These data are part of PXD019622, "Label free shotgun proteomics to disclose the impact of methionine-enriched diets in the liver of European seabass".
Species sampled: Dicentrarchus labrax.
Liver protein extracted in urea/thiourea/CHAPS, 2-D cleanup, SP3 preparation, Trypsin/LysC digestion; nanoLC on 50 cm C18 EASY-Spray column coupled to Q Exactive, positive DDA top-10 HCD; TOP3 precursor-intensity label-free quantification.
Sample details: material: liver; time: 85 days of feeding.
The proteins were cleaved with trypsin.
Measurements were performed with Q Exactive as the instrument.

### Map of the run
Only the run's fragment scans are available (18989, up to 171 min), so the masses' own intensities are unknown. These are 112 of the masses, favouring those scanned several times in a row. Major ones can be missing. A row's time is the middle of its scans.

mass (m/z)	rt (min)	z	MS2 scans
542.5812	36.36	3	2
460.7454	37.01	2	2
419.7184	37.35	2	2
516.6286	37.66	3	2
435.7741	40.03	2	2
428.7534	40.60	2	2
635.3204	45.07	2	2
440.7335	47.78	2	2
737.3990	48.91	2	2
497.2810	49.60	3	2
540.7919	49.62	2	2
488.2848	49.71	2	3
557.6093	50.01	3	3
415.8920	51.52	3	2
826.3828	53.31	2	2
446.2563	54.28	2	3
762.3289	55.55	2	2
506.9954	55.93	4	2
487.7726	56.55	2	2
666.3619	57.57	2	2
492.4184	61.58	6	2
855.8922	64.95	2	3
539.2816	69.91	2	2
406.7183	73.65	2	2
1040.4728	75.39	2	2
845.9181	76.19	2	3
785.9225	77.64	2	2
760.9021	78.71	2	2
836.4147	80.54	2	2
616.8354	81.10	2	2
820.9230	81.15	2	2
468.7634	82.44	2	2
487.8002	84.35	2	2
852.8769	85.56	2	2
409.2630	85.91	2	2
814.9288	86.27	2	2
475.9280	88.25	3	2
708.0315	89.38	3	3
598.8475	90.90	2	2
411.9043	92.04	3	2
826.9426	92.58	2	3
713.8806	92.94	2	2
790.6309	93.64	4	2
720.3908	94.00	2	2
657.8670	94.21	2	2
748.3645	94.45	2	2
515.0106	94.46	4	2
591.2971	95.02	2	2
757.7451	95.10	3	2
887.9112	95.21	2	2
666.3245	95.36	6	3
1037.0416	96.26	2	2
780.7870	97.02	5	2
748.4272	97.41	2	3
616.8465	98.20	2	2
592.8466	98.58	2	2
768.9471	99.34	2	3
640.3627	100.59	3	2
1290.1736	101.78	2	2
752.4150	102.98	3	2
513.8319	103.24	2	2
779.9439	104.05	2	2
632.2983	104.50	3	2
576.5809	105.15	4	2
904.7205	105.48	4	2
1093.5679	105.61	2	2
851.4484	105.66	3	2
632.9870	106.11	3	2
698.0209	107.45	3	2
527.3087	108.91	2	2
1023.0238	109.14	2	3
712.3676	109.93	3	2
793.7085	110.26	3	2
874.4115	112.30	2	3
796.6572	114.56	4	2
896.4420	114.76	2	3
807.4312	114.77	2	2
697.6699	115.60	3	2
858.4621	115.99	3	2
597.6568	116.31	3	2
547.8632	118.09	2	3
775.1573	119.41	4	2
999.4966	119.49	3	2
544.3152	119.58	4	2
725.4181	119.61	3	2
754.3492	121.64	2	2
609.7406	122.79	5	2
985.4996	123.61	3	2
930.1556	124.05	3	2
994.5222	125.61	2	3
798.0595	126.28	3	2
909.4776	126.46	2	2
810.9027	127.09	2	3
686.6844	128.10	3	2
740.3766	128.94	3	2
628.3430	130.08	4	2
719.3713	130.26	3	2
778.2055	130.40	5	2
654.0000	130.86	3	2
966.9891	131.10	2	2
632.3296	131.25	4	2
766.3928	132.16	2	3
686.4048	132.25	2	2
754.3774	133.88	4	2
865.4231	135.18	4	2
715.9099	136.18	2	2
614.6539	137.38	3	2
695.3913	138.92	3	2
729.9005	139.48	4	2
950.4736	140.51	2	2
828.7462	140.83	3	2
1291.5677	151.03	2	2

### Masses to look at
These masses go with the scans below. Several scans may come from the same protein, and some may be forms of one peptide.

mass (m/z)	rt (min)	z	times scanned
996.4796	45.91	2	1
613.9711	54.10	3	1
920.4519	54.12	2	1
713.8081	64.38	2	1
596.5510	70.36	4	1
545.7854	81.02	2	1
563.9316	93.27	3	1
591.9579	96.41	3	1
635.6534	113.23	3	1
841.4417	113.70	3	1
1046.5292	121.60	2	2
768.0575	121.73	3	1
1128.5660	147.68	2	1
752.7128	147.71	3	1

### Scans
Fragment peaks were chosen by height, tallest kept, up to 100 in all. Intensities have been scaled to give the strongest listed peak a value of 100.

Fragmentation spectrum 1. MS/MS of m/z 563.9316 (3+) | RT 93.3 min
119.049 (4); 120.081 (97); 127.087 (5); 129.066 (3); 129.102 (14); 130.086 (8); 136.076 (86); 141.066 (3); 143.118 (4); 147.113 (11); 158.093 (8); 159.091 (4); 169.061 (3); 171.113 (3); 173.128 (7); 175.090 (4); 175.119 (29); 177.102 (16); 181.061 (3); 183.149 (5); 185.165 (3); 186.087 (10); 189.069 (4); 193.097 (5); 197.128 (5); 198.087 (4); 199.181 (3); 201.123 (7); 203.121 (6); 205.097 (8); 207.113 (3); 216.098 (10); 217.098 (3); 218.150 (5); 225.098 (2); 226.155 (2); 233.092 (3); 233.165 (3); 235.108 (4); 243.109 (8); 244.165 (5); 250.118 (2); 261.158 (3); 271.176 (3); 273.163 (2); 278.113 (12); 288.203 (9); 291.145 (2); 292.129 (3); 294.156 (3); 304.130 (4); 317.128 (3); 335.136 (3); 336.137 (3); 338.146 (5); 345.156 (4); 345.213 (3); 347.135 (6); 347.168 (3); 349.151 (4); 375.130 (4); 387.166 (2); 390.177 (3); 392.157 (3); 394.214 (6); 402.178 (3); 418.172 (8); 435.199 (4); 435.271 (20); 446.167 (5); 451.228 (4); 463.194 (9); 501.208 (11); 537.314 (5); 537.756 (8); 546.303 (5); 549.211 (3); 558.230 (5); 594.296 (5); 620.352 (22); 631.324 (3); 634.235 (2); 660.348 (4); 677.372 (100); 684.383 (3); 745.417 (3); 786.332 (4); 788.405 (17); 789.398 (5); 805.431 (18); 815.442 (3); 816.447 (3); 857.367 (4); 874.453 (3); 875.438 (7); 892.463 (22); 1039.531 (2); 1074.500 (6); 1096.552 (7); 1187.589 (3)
Sequence: GGYNAMGFSQGGQFLR
Confidence: 0.99
Matched peaks:
m/z 677.37: y6
m/z 120.08: imm(F)
m/z 136.08: imm(Y)
m/z 175.12: y1
m/z 620.35: y5
m/z 892.46: y8
m/z 435.27: y3
m/z 805.43: y7
m/z 788.41: y7-NH3
m/z 177.10: internal GF-CO
m/z 278.11: b3
m/z 186.09: internal NA
m/z 216.10: internal SQ
m/z 463.19: b5
m/z 288.20: y2
m/z 205.10: internal GF
m/z 243.11: internal QGG
m/z 158.09: y1-NH3
m/z 875.44: y8-NH3
m/z 1096.55: y10
m/z 446.17: b5-NH3
m/z 546.30: y4-NH3
m/z 660.35: y6-NH3
m/z 375.13: b4-NH3
m/z 189.07: internal MG
m/z 349.15: internal YNA
m/z 235.11: internal FS
m/z 198.09: internal SQ-H2O
m/z 435.20: a5
m/z 292.13: internal GFS
m/z 874.45: y8-H2O
m/z 207.11: internal FS-CO
m/z 317.13: internal NAM
m/z 392.16: b4
m/z 336.14: internal MGF
m/z 233.17: internal FL-CO
m/z 390.18: internal GGQF
m/z 261.16: internal FL
m/z 335.14: internal GYN
m/z 271.18: y2-NH3
m/z 217.10: internal FS-H2O
m/z 1039.53: y9
m/z 250.12: a3
m/z 634.24: b7-NH3

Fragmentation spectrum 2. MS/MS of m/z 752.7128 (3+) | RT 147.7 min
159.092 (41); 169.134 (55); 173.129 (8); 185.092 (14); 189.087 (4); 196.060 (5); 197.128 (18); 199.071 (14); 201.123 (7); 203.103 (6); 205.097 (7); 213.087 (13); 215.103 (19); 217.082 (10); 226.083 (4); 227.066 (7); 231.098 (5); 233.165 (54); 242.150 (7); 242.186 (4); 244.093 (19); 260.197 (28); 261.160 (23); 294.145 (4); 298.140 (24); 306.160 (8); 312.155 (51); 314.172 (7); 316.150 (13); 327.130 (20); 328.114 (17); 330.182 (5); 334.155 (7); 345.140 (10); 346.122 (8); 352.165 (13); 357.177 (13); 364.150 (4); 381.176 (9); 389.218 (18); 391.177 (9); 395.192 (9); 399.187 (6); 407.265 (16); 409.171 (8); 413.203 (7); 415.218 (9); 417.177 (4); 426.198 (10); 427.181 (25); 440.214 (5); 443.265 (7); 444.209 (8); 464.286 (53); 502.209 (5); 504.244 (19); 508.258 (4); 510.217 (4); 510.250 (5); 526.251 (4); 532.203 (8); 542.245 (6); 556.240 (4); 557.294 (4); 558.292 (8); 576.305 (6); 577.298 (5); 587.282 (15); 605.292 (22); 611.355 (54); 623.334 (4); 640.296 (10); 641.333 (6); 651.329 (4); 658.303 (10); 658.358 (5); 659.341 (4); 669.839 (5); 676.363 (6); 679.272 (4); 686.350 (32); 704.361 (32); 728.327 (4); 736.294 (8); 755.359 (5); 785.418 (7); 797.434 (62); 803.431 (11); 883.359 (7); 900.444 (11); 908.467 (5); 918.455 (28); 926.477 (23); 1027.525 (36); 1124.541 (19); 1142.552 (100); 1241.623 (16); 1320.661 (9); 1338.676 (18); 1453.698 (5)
Sequence: FLQDTVVDPVDTEWFGFLK
Confidence: 0.99
Matched peaks:
m/z 1142.55: y9
m/z 797.43: y6
m/z 169.13: internal PV-CO
m/z 611.36: y5
m/z 233.17: a2
m/z 464.29: y4
m/z 312.16: internal VDP
m/z 159.09: imm(W)
m/z 1027.53: y8
m/z 704.36: b6
m/z 686.35: b6-H2O
m/z 260.20: y2
m/z 918.46: b8
m/z 427.18: internal DPVD
m/z 298.14: internal DTV-H2O
m/z 926.48: y7
m/z 261.16: b2
m/z 605.29: b5
m/z 327.13: internal QDT-H2O
m/z 1124.54: y9-H2O
m/z 215.10: internal VD
m/z 244.09: internal QD
m/z 504.24: b4
m/z 389.22: b3
m/z 1338.68: y11
m/z 197.13: internal PV
m/z 328.11: internal DTE-H2O
m/z 407.27: y3
m/z 1241.62: y10
m/z 587.28: b5-H2O
m/z 199.07: internal DT-H2O
m/z 185.09: internal DP-CO
m/z 213.09: internal DP
m/z 352.17: internal FGF
m/z 316.15: internal DTV
m/z 357.18: internal LQD
m/z 900.44: b8-H2O
m/z 803.43: b7
m/z 217.08: internal DT
m/z 345.14: internal QDT
m/z 391.18: internal WFG
m/z 415.22: internal DTVV
m/z 1320.66: y11-H2O
m/z 444.21: internal QDTV
m/z 532.20: internal DTEW
m/z 346.12: internal DTE
m/z 173.13: internal TV-CO
m/z 306.16: internal WF-CO
m/z 413.20: internal PVDT
m/z 242.15: internal LQ
m/z 201.12: internal TV
m/z 205.10: internal FG
m/z 785.42: b7-H2O
m/z 314.17: internal VVD
m/z 334.16: internal WF
m/z 542.25: internal PVDTE
m/z 203.10: internal TE-CO
m/z 676.36: a6
m/z 669.84: y11^2
m/z 231.10: internal TE
m/z 577.30: a5
m/z 908.47: y7-H2O
m/z 1453.70: y12
m/z 417.18: internal TEW
m/z 189.09: internal DT-CO
m/z 242.19: y2-H2O
m/z 728.33: internal PVDTEW

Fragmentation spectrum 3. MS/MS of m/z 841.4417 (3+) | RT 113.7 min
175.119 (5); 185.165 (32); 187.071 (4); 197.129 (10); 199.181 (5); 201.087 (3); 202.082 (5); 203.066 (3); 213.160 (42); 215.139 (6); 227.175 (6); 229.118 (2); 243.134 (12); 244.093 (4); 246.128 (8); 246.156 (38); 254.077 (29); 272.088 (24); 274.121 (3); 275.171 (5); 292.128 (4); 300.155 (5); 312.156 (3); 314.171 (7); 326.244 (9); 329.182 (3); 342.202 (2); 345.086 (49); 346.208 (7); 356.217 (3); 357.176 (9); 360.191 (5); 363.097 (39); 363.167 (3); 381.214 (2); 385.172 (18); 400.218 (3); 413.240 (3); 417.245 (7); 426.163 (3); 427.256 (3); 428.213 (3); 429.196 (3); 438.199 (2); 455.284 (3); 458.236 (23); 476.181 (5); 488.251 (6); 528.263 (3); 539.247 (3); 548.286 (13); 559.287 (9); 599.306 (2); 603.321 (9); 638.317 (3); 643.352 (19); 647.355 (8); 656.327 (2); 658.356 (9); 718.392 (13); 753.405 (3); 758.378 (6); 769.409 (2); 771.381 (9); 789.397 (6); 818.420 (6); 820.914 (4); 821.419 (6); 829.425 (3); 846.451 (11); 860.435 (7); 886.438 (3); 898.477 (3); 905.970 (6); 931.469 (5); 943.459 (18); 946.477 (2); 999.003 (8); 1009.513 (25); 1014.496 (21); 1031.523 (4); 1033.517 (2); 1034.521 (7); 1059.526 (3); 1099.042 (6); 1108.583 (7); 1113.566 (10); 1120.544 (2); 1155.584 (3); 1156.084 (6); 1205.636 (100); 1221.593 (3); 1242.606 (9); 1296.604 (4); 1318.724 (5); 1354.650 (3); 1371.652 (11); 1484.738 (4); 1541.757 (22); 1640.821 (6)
Sequence: VLLEAGEGLVGLEEVAGQDGKPDAR
Confidence: 0.99
Matched peaks:
m/z 213.16: b2
m/z 246.16: y2
m/z 185.17: a2
m/z 458.24: y4
m/z 1541.76: y15
m/z 1014.50: y10
m/z 643.35: y6
m/z 943.46: y9
m/z 548.29: y11-H2O^2
m/z 1371.65: y13
m/z 1113.57: y11
m/z 326.24: b3
m/z 771.38: y15^2
m/z 1242.61: y12
m/z 357.18: internal GEGL
m/z 999.00: y20^2
m/z 1034.52: y21^2
m/z 314.17: internal LEA
m/z 1156.08: y23^2 13C
m/z 1640.82: y16
m/z 821.42: y16^2 13C
m/z 905.97: y18^2
m/z 1099.04: y22^2
m/z 758.38: y7
m/z 175.12: y1
m/z 300.16: internal EGL
m/z 244.09: internal GEG
m/z 1484.74: y14
m/z 820.91: y16^2
m/z 356.22: internal LLE
m/z 429.20: internal GLEE
m/z 455.28: b4
m/z 1155.58: y23^2
m/z 427.26: internal LLEA
m/z 886.44: y8
m/z 769.41: b8

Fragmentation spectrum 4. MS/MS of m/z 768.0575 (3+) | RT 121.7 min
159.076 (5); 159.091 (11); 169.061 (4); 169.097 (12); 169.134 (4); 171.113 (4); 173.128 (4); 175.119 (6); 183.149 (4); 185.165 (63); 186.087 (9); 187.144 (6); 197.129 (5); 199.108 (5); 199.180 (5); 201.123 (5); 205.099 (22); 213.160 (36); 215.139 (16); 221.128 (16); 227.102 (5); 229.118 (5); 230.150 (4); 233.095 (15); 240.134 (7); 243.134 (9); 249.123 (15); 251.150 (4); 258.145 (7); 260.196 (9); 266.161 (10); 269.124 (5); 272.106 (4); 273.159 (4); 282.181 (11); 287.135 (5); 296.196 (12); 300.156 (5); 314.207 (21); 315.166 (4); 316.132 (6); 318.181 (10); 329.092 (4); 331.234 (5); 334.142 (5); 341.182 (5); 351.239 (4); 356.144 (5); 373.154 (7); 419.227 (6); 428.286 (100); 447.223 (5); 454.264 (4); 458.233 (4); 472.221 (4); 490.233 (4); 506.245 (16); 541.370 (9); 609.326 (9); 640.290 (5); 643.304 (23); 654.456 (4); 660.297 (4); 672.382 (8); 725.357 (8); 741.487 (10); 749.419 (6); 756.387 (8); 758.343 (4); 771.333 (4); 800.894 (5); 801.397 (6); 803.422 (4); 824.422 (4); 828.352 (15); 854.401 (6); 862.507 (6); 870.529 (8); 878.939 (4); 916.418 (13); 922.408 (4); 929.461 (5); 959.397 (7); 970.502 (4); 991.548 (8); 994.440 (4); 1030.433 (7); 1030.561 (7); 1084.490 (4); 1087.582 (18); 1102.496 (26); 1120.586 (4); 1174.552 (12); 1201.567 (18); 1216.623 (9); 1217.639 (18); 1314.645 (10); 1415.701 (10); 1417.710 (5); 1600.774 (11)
Sequence: VLTMTGVGQTLVWC(+57.02)IHKETE
Confidence: 0.99
Matched peaks:
m/z 185.17: a2
m/z 213.16: b2
m/z 1102.50: y8
m/z 643.30: y5
m/z 314.21: b3
m/z 1201.57: y9
m/z 506.25: y4
m/z 916.42: y7
m/z 296.20: b3-H2O
m/z 1600.77: y13
m/z 159.09: imm(W)
m/z 1415.70: y11
m/z 1314.65: y10
m/z 756.39: y6
m/z 240.13: internal TGV-H2O
m/z 258.15: internal TGV
m/z 316.13: internal TMT-H2O
m/z 801.40: y13^2 13C
m/z 334.14: internal TMT
m/z 269.12: internal GQT-H2O
m/z 929.46: y16^2
m/z 800.89: y13^2
m/z 287.14: internal GQT
m/z 1084.49: y8-H2O
m/z 878.94: y15^2
m/z 970.50: b10-H2O
m/z 315.17: internal TGVG
Looks chimeric with: TFAPEEISAMVLTK, charge 2, m/z 768.90; its peaks: b2 249.12, y7 749.42, y8 862.51, y9 991.55, y10 1120.59, y11 1217.64

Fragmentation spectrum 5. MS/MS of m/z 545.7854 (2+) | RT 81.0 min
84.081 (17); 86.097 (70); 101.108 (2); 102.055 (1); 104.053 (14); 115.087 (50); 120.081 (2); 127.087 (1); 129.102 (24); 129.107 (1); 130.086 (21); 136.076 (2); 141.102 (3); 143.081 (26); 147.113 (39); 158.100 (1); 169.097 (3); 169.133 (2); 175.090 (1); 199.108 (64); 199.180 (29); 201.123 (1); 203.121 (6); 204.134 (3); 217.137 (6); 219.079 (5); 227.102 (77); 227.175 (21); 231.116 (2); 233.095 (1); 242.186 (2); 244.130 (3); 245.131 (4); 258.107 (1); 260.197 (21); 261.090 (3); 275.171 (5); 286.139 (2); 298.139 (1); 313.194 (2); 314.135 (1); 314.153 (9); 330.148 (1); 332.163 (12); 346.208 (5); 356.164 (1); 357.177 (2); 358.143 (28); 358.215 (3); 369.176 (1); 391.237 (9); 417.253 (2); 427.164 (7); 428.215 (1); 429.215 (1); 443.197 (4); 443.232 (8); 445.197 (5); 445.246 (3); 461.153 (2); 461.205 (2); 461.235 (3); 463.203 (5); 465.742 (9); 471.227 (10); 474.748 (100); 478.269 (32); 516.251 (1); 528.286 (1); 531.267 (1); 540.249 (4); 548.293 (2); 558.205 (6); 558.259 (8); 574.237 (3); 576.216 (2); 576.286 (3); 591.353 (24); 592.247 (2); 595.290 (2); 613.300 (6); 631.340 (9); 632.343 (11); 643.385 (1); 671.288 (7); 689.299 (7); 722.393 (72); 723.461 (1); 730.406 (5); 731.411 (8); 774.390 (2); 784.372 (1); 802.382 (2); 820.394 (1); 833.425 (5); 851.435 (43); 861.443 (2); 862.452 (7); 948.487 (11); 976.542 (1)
Sequence: AAPEMISMLK
Confidence: 0.99
Matched peaks:
m/z 474.75: y8^2
m/z 227.10: internal PE
m/z 722.39: y6
m/z 86.10: imm(L/I)
m/z 199.11: internal PE-CO
m/z 115.09: a2
m/z 851.44: y7
m/z 147.11: y1
m/z 478.27: y4
m/z 358.14: internal PEM
m/z 143.08: b2
m/z 129.10: y1-H2O
m/z 591.35: y5
m/z 130.09: y1-NH3
m/z 260.20: y2
m/z 84.08: imm(K-NH3)
m/z 104.05: imm(M)
m/z 332.16: internal MIS
m/z 948.49: y8
m/z 471.23: internal PEMI
m/z 391.24: y3
m/z 465.74: y8-H2O^2
m/z 314.15: internal MIS-H2O
m/z 558.26: internal PEMIS
m/z 689.30: internal PEMISM
m/z 613.30: b6
m/z 217.14: internal MI-CO
m/z 219.08: internal SM
m/z 463.20: internal MISM
m/z 833.43: y7-H2O
m/z 245.13: internal MI
m/z 261.09: internal EM
m/z 445.25: internal ISML
m/z 141.10: internal AP-CO
m/z 169.10: internal AP
m/z 461.21: internal EMIS
m/z 242.19: y2-H2O
m/z 595.29: b6-H2O
m/z 101.11: imm(K)
m/z 102.06: imm(E)
m/z 233.10: internal EM-CO
m/z 201.12: internal IS
m/z 298.14: internal APE
m/z 369.18: b4

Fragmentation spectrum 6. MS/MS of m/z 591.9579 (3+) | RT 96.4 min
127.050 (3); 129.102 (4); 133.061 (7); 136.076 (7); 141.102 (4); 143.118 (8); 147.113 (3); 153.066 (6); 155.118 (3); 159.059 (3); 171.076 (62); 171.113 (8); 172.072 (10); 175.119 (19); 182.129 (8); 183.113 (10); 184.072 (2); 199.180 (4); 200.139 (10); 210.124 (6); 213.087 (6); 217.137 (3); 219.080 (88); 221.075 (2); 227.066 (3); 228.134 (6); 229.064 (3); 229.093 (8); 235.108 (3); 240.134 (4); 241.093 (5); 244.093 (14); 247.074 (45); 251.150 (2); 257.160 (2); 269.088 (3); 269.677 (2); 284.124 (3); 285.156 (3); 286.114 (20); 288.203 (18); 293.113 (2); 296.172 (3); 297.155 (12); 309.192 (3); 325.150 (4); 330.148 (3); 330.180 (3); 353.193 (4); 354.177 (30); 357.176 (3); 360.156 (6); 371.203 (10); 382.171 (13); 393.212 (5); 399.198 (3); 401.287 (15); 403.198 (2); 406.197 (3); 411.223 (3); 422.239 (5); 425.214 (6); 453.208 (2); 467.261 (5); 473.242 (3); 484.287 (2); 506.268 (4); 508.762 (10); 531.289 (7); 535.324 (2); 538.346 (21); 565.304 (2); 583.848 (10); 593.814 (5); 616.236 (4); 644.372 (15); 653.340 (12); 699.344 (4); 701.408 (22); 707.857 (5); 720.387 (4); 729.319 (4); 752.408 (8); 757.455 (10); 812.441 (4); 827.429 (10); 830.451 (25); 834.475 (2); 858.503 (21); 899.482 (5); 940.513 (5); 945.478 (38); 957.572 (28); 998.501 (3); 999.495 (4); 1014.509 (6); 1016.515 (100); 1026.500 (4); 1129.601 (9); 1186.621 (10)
Sequence: DMLGGNGIADEYHIIR
Confidence: 0.99
Matched peaks:
m/z 1016.52: y8
m/z 219.08: a2
m/z 247.07: b2
m/z 945.48: y7
m/z 830.45: y6
m/z 701.41: y5
m/z 538.35: y4
m/z 286.11: internal GGNG
m/z 175.12: y1
m/z 288.20: y2
m/z 401.29: y3
m/z 1186.62: y10
m/z 172.07: internal GN
m/z 508.76: y8^2
m/z 1129.60: y9
m/z 229.09: internal GGN
m/z 171.11: internal LG
m/z 143.12: internal LG-CO
m/z 136.08: imm(Y)
m/z 360.16: b3
m/z 707.86: y13^2
m/z 593.81: y10^2
m/z 999.50: y8-NH3
m/z 812.44: y6-H2O
m/z 699.34: y13-NH3^2
m/z 473.24: y7^2
m/z 229.06: b2-H2O
m/z 285.16: internal NGI
m/z 998.50: y8-H2O
m/z 357.18: internal GIAD
m/z 269.68: y4^2
m/z 293.11: internal EY
m/z 251.15: internal HI
m/z 565.30: y9^2
Looks chimeric with: QVVTLLNELR, charge 2, m/z 592.85; its peaks: b2 228.13, y4 531.29, y5 644.37, y6 757.46, y7 858.50, y8 957.57

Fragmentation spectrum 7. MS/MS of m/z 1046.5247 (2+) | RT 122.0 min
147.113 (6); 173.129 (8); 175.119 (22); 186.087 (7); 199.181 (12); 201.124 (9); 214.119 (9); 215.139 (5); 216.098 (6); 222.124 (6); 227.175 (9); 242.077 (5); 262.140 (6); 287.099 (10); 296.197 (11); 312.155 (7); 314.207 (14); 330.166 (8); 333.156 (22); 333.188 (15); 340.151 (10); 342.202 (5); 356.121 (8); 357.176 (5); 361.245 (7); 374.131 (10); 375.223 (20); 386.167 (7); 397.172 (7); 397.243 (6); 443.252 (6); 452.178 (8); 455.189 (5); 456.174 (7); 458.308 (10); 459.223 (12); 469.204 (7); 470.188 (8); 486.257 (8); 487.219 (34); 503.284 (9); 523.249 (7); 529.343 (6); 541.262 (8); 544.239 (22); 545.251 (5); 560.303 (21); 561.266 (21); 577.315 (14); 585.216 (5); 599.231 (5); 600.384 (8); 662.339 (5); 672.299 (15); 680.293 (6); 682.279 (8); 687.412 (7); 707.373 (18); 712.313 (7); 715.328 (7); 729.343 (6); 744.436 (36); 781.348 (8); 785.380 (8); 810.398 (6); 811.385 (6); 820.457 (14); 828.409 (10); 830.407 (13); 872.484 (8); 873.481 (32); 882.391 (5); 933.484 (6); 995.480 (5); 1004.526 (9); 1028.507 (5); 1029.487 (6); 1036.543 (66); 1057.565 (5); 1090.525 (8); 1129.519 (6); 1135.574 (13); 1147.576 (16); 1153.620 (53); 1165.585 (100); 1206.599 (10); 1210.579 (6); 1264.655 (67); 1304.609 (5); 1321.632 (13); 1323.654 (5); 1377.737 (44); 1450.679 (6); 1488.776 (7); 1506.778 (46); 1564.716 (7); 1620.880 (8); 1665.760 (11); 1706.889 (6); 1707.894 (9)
Sequence: VNGDSIELVEYEGSAAGLIR
Confidence: 0.90
Matched peaks:
m/z 1165.59: y11
m/z 1264.66: y12
m/z 1036.54: y10
m/z 1506.78: y14
m/z 1377.74: y13
m/z 744.44: y8
m/z 873.48: y9
m/z 175.12: y1
m/z 1147.58: y11-H2O
m/z 199.18: internal LI-CO
m/z 287.10: internal NGD
m/z 374.13: internal NGDS
m/z 828.41: b8
m/z 458.31: y4
m/z 214.12: b2
m/z 1707.89: y16 13C
m/z 227.18: internal LI
m/z 201.12: internal SI
m/z 600.38: y6
m/z 173.13: internal SI-CO
m/z 330.17: internal SIE
m/z 386.17: b4
m/z 687.41: y7
m/z 1488.78: y14-H2O
m/z 312.16: internal SIE-H2O
m/z 715.33: b7
m/z 456.17: b5-NH3
m/z 810.40: b8-H2O
m/z 529.34: y5
m/z 1706.89: y16
m/z 216.10: internal GSA
m/z 443.25: internal SIEL
m/z 811.39: b8-NH3
m/z 342.20: internal ELV
m/z 455.19: b5-H2O

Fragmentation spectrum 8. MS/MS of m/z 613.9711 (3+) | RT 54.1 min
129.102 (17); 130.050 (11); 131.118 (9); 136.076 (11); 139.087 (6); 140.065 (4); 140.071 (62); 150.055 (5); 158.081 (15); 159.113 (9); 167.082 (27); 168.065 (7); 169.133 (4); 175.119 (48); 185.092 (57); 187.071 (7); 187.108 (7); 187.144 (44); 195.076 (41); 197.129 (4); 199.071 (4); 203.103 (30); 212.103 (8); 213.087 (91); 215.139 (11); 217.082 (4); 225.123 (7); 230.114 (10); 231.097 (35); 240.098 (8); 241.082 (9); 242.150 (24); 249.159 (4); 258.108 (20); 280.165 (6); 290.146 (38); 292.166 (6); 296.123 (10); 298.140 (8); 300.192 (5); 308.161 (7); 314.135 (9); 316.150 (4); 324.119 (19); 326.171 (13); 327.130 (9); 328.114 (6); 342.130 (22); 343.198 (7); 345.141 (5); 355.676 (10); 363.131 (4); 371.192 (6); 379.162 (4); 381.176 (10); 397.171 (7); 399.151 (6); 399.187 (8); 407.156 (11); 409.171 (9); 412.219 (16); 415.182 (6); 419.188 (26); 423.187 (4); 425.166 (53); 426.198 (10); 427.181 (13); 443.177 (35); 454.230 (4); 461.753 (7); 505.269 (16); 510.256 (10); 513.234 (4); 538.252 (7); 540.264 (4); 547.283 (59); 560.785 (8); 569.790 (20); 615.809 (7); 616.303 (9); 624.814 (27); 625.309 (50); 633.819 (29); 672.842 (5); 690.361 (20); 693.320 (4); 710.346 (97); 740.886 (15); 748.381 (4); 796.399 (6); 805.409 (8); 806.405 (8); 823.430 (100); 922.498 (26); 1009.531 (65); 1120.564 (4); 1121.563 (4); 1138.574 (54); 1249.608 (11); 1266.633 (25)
Sequence: ETETLQESVLYKEDR
Confidence: 0.99
Matched peaks:
m/z 823.43: y6
m/z 710.35: y5
m/z 213.09: b2-H2O
m/z 1009.53: y8
m/z 547.28: y4
m/z 1138.57: y9
m/z 625.31: y10-NH3^2
m/z 175.12: y1
m/z 187.14: internal TL-CO
m/z 290.15: y2
m/z 231.10: b2
m/z 443.18: b4-H2O
m/z 203.10: a2
m/z 633.82: y10^2
m/z 624.81: y10-H2O^2
m/z 922.50: y7
m/z 419.19: y3
m/z 1266.63: y10
m/z 242.15: internal LQ
m/z 342.13: b3-H2O
m/z 690.36: y11^2
m/z 569.79: y9^2
m/z 258.11: internal QE
m/z 412.22: y6^2
m/z 505.27: y8^2
m/z 740.89: y12^2
m/z 215.14: internal TL
m/z 1249.61: y10-NH3
m/z 136.08: imm(Y)
m/z 355.68: y5^2
m/z 230.11: internal QE-CO
m/z 159.11: internal SV-CO
m/z 327.13: internal QES-H2O
m/z 240.10: internal QE-H2O
m/z 806.41: y6-NH3
m/z 560.79: y9-H2O^2
m/z 298.14: internal ESV-H2O
m/z 805.41: y13^2
m/z 461.75: y7^2
m/z 187.11: internal SV
m/z 343.20: internal TLQ
m/z 371.19: internal LQE
m/z 796.40: y13-H2O^2
m/z 292.17: internal YK
m/z 345.14: internal QES
m/z 300.19: internal SVL
m/z 693.32: y5-NH3
m/z 199.07: internal ES-H2O
m/z 316.15: internal ESV
m/z 217.08: internal ES
m/z 1121.56: y9-H2O 13C
m/z 197.13: internal TL-H2O
m/z 1120.56: y9-H2O

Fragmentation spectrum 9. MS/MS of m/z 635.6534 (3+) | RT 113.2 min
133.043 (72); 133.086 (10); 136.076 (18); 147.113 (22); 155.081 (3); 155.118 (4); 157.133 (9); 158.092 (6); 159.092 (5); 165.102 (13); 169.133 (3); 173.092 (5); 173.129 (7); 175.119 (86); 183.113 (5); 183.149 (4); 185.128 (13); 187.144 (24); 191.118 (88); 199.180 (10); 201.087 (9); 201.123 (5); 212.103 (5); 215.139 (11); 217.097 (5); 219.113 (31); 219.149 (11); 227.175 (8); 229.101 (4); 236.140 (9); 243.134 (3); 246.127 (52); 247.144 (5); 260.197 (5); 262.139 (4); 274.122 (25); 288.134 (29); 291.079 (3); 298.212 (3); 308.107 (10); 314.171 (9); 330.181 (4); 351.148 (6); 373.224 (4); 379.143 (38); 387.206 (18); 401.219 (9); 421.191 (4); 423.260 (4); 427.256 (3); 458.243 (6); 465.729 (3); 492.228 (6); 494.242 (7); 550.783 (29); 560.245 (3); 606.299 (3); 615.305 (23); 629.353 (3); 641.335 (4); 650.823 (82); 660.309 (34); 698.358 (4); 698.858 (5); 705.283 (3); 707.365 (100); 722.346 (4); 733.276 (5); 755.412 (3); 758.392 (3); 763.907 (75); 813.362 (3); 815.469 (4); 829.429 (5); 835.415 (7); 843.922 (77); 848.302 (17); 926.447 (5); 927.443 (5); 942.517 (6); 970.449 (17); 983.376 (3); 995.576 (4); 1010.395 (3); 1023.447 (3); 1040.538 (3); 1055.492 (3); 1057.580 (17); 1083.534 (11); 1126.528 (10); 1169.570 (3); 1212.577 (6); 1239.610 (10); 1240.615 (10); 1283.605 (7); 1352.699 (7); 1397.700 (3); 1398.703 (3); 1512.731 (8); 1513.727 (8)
Sequence: AFC(+57.02)LLAELGNRPSWDR
Confidence: 0.99
Matched peaks:
m/z 707.37: y12^2
m/z 191.12: a2
m/z 175.12: y1
m/z 650.82: y11^2
m/z 843.92: y14^2
m/z 763.91: y13^2
m/z 133.04: imm(C(cam))
m/z 246.13: internal C(+57.02)L-CO
m/z 379.14: b3
m/z 660.31: y5
m/z 219.11: b2
m/z 550.78: y9^2
m/z 274.12: internal C(+57.02)L
m/z 615.31: y10^2
m/z 387.21: internal C(+57.02)LL
m/z 970.45: y8-NH3
m/z 185.13: internal LA
m/z 215.14: internal EL-CO
m/z 1083.53: y9-NH3
m/z 199.18: internal LL-CO
m/z 308.11: internal FC(+57.02)
m/z 314.17: internal LAE
m/z 201.09: internal AE
m/z 157.13: internal LA-CO
m/z 227.18: internal LL
m/z 835.42: y14-NH3^2
m/z 494.24: y8^2
m/z 1283.61: y11-NH3
m/z 458.24: internal C(+57.02)LLA
m/z 1212.58: y10-NH3
m/z 158.09: y1-NH3
m/z 351.15: a3
m/z 492.23: b4
m/z 173.09: internal AE-CO
m/z 159.09: imm(W)
m/z 698.86: y12-NH3^2
m/z 698.36: y12-H2O^2
m/z 421.19: internal FC(+57.02)L
m/z 298.21: internal LLA
m/z 243.13: internal EL
m/z 465.73: y7^2
m/z 606.30: y10-H2O^2
m/z 427.26: internal LLAE

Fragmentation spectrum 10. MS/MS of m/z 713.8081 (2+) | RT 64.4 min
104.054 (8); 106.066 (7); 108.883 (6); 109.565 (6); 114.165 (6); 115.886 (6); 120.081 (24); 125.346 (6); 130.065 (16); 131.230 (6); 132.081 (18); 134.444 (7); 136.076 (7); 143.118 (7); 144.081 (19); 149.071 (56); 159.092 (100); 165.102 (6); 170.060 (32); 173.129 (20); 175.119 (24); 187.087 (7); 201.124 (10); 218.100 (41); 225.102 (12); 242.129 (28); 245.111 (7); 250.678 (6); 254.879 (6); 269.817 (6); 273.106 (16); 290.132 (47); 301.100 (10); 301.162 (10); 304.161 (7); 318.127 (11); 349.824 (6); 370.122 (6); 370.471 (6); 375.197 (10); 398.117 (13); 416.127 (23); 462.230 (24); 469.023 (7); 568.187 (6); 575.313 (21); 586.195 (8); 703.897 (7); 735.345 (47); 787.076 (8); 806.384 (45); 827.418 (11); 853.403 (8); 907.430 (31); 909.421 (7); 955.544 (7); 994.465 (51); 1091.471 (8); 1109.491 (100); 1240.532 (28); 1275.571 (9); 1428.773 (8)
Sequence: WMDSTAC(+57.02)LSAER
Confidence: 0.99
Matched peaks:
m/z 1109.49: y10
m/z 159.09: imm(W)
m/z 994.47: y9
m/z 290.13: a2
m/z 735.35: y6
m/z 806.38: y7
m/z 907.43: y8
m/z 1240.53: y11
m/z 175.12: y1
m/z 462.23: y4
m/z 575.31: y5
m/z 173.13: internal LS-CO
m/z 318.13: b2
m/z 201.12: internal LS
m/z 375.20: y3
m/z 1091.47: y10-H2O
m/z 104.05: imm(M)
m/z 304.16: y2

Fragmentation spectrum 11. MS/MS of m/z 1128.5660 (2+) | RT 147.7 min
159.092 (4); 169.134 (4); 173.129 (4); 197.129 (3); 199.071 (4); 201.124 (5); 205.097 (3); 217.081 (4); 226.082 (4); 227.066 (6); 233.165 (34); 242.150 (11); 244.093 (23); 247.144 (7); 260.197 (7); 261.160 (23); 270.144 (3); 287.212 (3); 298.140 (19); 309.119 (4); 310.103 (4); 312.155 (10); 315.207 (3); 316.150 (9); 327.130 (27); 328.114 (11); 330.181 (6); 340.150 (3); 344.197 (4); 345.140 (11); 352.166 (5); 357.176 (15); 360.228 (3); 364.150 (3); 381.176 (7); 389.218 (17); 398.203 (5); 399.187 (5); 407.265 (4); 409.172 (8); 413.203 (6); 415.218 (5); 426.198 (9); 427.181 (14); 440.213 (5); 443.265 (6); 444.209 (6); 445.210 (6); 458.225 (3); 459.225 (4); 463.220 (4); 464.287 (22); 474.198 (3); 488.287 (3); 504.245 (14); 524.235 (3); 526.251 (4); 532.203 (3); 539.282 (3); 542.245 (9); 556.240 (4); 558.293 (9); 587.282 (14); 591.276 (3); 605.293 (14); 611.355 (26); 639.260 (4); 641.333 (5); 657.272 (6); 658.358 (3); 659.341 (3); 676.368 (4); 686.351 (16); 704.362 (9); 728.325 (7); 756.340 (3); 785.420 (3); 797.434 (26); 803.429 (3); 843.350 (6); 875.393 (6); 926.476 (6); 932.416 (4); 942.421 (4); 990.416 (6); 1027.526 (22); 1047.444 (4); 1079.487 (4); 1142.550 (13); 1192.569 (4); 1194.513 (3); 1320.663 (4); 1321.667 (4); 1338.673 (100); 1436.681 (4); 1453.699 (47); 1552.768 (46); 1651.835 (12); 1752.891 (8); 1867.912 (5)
The same neutral mass as scan 2, at another charge and at about the same time. Recurring here: that scan's y4, y5, y6, y7, y8, y9, y11 and y12.
Sequence: FLQDTVVDPVDTEWFGFLK
Confidence: 0.99
Matched peaks:
m/z 1338.67: y11
m/z 1453.70: y12
m/z 1552.77: y13
m/z 233.17: a2
m/z 327.13: internal QDT-H2O
m/z 611.36: y5
m/z 797.43: y6
m/z 261.16: b2
m/z 244.09: internal QD
m/z 1027.53: y8
m/z 464.29: y4
m/z 298.14: internal DTV-H2O
m/z 389.22: b3
m/z 686.35: b6-H2O
m/z 357.18: internal LQD
m/z 427.18: internal DPVD
m/z 504.25: b4
m/z 605.29: b5
m/z 587.28: b5-H2O
m/z 1142.55: y9
m/z 1651.84: y14
m/z 345.14: internal QDT
m/z 242.15: internal LQ
m/z 312.16: internal VDP
m/z 316.15: internal DTV
m/z 704.36: b6
m/z 542.25: internal PVDTE
m/z 1752.89: y15
m/z 728.33: internal PVDTEW
m/z 260.20: y2
m/z 926.48: y7
m/z 413.20: internal PVDT
m/z 444.21: internal QDTV
m/z 201.12: internal TV
m/z 352.17: internal FGF
m/z 415.22: internal DTVV
m/z 1867.91: y16
m/z 199.07: internal DT-H2O
m/z 217.08: internal DT
m/z 1321.67: y11-H2O 13C
m/z 159.09: imm(W)
m/z 407.27: y3
m/z 676.37: a6
m/z 169.13: internal PV-CO
m/z 1320.66: y11-H2O
m/z 1436.68: y12-NH3
m/z 173.13: internal TV-CO
m/z 803.43: b7
m/z 458.23: internal LQDT
m/z 532.20: internal DTEW
m/z 785.42: b7-H2O
m/z 205.10: internal FG
m/z 197.13: internal PV

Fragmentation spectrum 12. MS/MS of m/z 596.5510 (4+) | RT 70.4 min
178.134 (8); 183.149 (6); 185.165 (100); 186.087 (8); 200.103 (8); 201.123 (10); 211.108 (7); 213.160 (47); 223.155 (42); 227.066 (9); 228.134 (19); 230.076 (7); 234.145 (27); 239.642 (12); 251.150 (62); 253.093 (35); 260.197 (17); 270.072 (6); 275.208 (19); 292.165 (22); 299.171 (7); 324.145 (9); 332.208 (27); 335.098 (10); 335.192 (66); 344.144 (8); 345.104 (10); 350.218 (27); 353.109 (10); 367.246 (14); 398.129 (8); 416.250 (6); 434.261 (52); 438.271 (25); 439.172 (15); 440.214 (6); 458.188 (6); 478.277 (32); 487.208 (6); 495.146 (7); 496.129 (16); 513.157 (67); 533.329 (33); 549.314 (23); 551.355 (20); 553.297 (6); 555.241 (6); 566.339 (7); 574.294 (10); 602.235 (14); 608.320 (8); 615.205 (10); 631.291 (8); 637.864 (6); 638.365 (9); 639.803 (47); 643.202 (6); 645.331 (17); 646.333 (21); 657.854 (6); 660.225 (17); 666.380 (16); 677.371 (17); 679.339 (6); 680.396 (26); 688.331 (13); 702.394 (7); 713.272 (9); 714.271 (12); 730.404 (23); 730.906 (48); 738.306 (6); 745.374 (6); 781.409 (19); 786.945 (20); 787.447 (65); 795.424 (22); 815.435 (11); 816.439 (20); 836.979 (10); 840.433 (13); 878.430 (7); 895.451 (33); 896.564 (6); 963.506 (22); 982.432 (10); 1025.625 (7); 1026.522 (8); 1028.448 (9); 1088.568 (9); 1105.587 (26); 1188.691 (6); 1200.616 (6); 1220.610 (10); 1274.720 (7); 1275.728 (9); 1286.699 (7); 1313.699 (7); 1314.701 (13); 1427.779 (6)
Sequence: HLVQAQYWHDPLNDDLYKK
Confidence: 0.99
Matched peaks:
m/z 251.15: b2
m/z 639.80: b10^2
m/z 223.16: a2
m/z 895.45: y7
m/z 478.28: b4
m/z 332.21: b3-H2O
m/z 350.22: b3
m/z 1105.59: y9
m/z 438.27: y3
m/z 549.31: b5
m/z 551.36: y4
m/z 781.41: y6
m/z 275.21: y2
m/z 677.37: b6
m/z 666.38: y5
m/z 439.17: internal WHD
m/z 602.24: internal YWHD
m/z 840.43: b7
m/z 688.33: b11^2
m/z 239.64: b4^2
m/z 345.10: internal NDD
m/z 1220.61: y10
m/z 1088.57: y9-NH3
m/z 1026.52: b8
m/z 344.14: internal DDL
m/z 631.29: b10-NH3^2
m/z 299.17: internal VQA
m/z 878.43: y7-NH3
m/z 458.19: internal LNDD
m/z 440.21: internal DPLN
m/z 679.34: y11^2
m/z 555.24: internal PLNDD
m/z 553.30: y9^2
m/z 487.21: internal YWH

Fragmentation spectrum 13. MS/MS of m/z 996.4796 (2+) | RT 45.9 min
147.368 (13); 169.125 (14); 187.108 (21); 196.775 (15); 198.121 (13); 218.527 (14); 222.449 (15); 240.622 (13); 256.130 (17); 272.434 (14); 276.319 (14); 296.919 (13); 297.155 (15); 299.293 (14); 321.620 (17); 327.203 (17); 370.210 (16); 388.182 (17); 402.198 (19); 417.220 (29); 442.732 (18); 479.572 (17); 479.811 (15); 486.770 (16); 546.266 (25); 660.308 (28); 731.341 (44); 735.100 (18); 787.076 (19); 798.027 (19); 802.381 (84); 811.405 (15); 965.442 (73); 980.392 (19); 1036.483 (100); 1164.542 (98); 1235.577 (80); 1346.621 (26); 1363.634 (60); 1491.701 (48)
Sequence: VSSNLQQAQAYAANENQR
Confidence: 0.99
Matched peaks:
m/z 1036.48: y9
m/z 1164.54: y10
m/z 802.38: y7
m/z 1235.58: y11
m/z 965.44: y8
m/z 1363.63: y12
m/z 1491.70: y13
m/z 731.34: y6
m/z 417.22: y3
m/z 660.31: y5
m/z 1346.62: y12-NH3
m/z 546.27: y4
m/z 187.11: b2
m/z 402.20: internal SSNL
m/z 388.18: b4
m/z 256.13: b3-H2O
m/z 370.21: internal LQQ
m/z 811.41: b8-NH3

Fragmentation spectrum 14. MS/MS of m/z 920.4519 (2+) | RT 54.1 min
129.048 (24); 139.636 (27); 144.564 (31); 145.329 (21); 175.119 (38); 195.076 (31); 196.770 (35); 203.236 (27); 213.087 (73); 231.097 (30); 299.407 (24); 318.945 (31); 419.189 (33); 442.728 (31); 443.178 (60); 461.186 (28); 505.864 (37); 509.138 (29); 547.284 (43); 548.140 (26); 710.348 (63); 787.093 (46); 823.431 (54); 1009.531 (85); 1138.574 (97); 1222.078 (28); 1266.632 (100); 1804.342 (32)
The same neutral mass as scan 8, at another charge and at about the same time. Shared peaks include scan 8's y1, y3, y4, y5, y6, y8, y9 and y10.
Sequence: ETETLQESVLYKEDR
Confidence: 0.99
Matched peaks:
m/z 1266.63: y10
m/z 1138.57: y9
m/z 1009.53: y8
m/z 213.09: b2-H2O
m/z 710.35: y5
m/z 443.18: b4-H2O
m/z 823.43: y6
m/z 547.28: y4
m/z 175.12: y1
m/z 419.19: y3
m/z 231.10: b2
m/z 461.19: b4

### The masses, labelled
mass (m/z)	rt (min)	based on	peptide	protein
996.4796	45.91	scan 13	VSSNLQQAQAYAANENQR	dpp3
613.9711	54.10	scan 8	ETETLQESVLYKEDR	ppt1
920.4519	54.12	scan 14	ETETLQESVLYKEDR	ppt1
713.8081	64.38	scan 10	WMDSTAC(+57.02)LSAER	acot11a
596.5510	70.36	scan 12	HLVQAQYWHDPLNDDLYKK	ppt1
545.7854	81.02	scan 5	AAPEMISMLK	Glutaryl-CoA dehydrogenase, mitochondrial (A0A8C4NQ09)
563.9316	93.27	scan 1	GGYNAMGFSQGGQFLR	ppt1
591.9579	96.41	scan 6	DMLGGNGIADEYHIIR	Glutaryl-CoA dehydrogenase, mitochondrial (A0A8C4NQ09)
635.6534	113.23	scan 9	AFC(+57.02)LLAELGNRPSWDR	acot11a
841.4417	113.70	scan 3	VLLEAGEGLVGLEEVAGQDGKPDAR	dpp3
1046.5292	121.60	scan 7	VNGDSIELVEYEGSAAGLIR	dpp3
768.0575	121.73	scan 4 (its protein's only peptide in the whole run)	VLTMTGVGQTLVWC(+57.02)IHKETE	gchfr (rests on one peptide)
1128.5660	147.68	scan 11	FLQDTVVDPVDTEWFGFLK	ppt1
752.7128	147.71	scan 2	FLQDTVVDPVDTEWFGFLK	ppt1

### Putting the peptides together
- Scans 1, 2, 8, 11, 12 and 14: 4 peptides of Palmitoyl-protein thioesterase 1 (ppt1, A0A8P4GG57). These scans cover residues 118-133, 190-208, 241-259 and 265-279 of its 317 residues.
- Scans 3, 7 and 13: 3 peptides of Dipeptidyl peptidase 3 (dpp3, A0A8C4DG59). These scans cover residues 316-333, 636-660 and 737-756 of its 785 residues.
- Scans 5 and 6: 2 peptides of Glutaryl-CoA dehydrogenase, mitochondrial (LOC127355965, A0A8C4NQ09). These scans cover residues 364-373 and 389-404 of its 440 residues.
- Scans 9 and 10: 2 peptides of Acyl-coenzyme A thioesterase 11 (acot11a, A0A8C4D5Q0). These scans cover residues 62-73 and 428-443 of its 619 residues.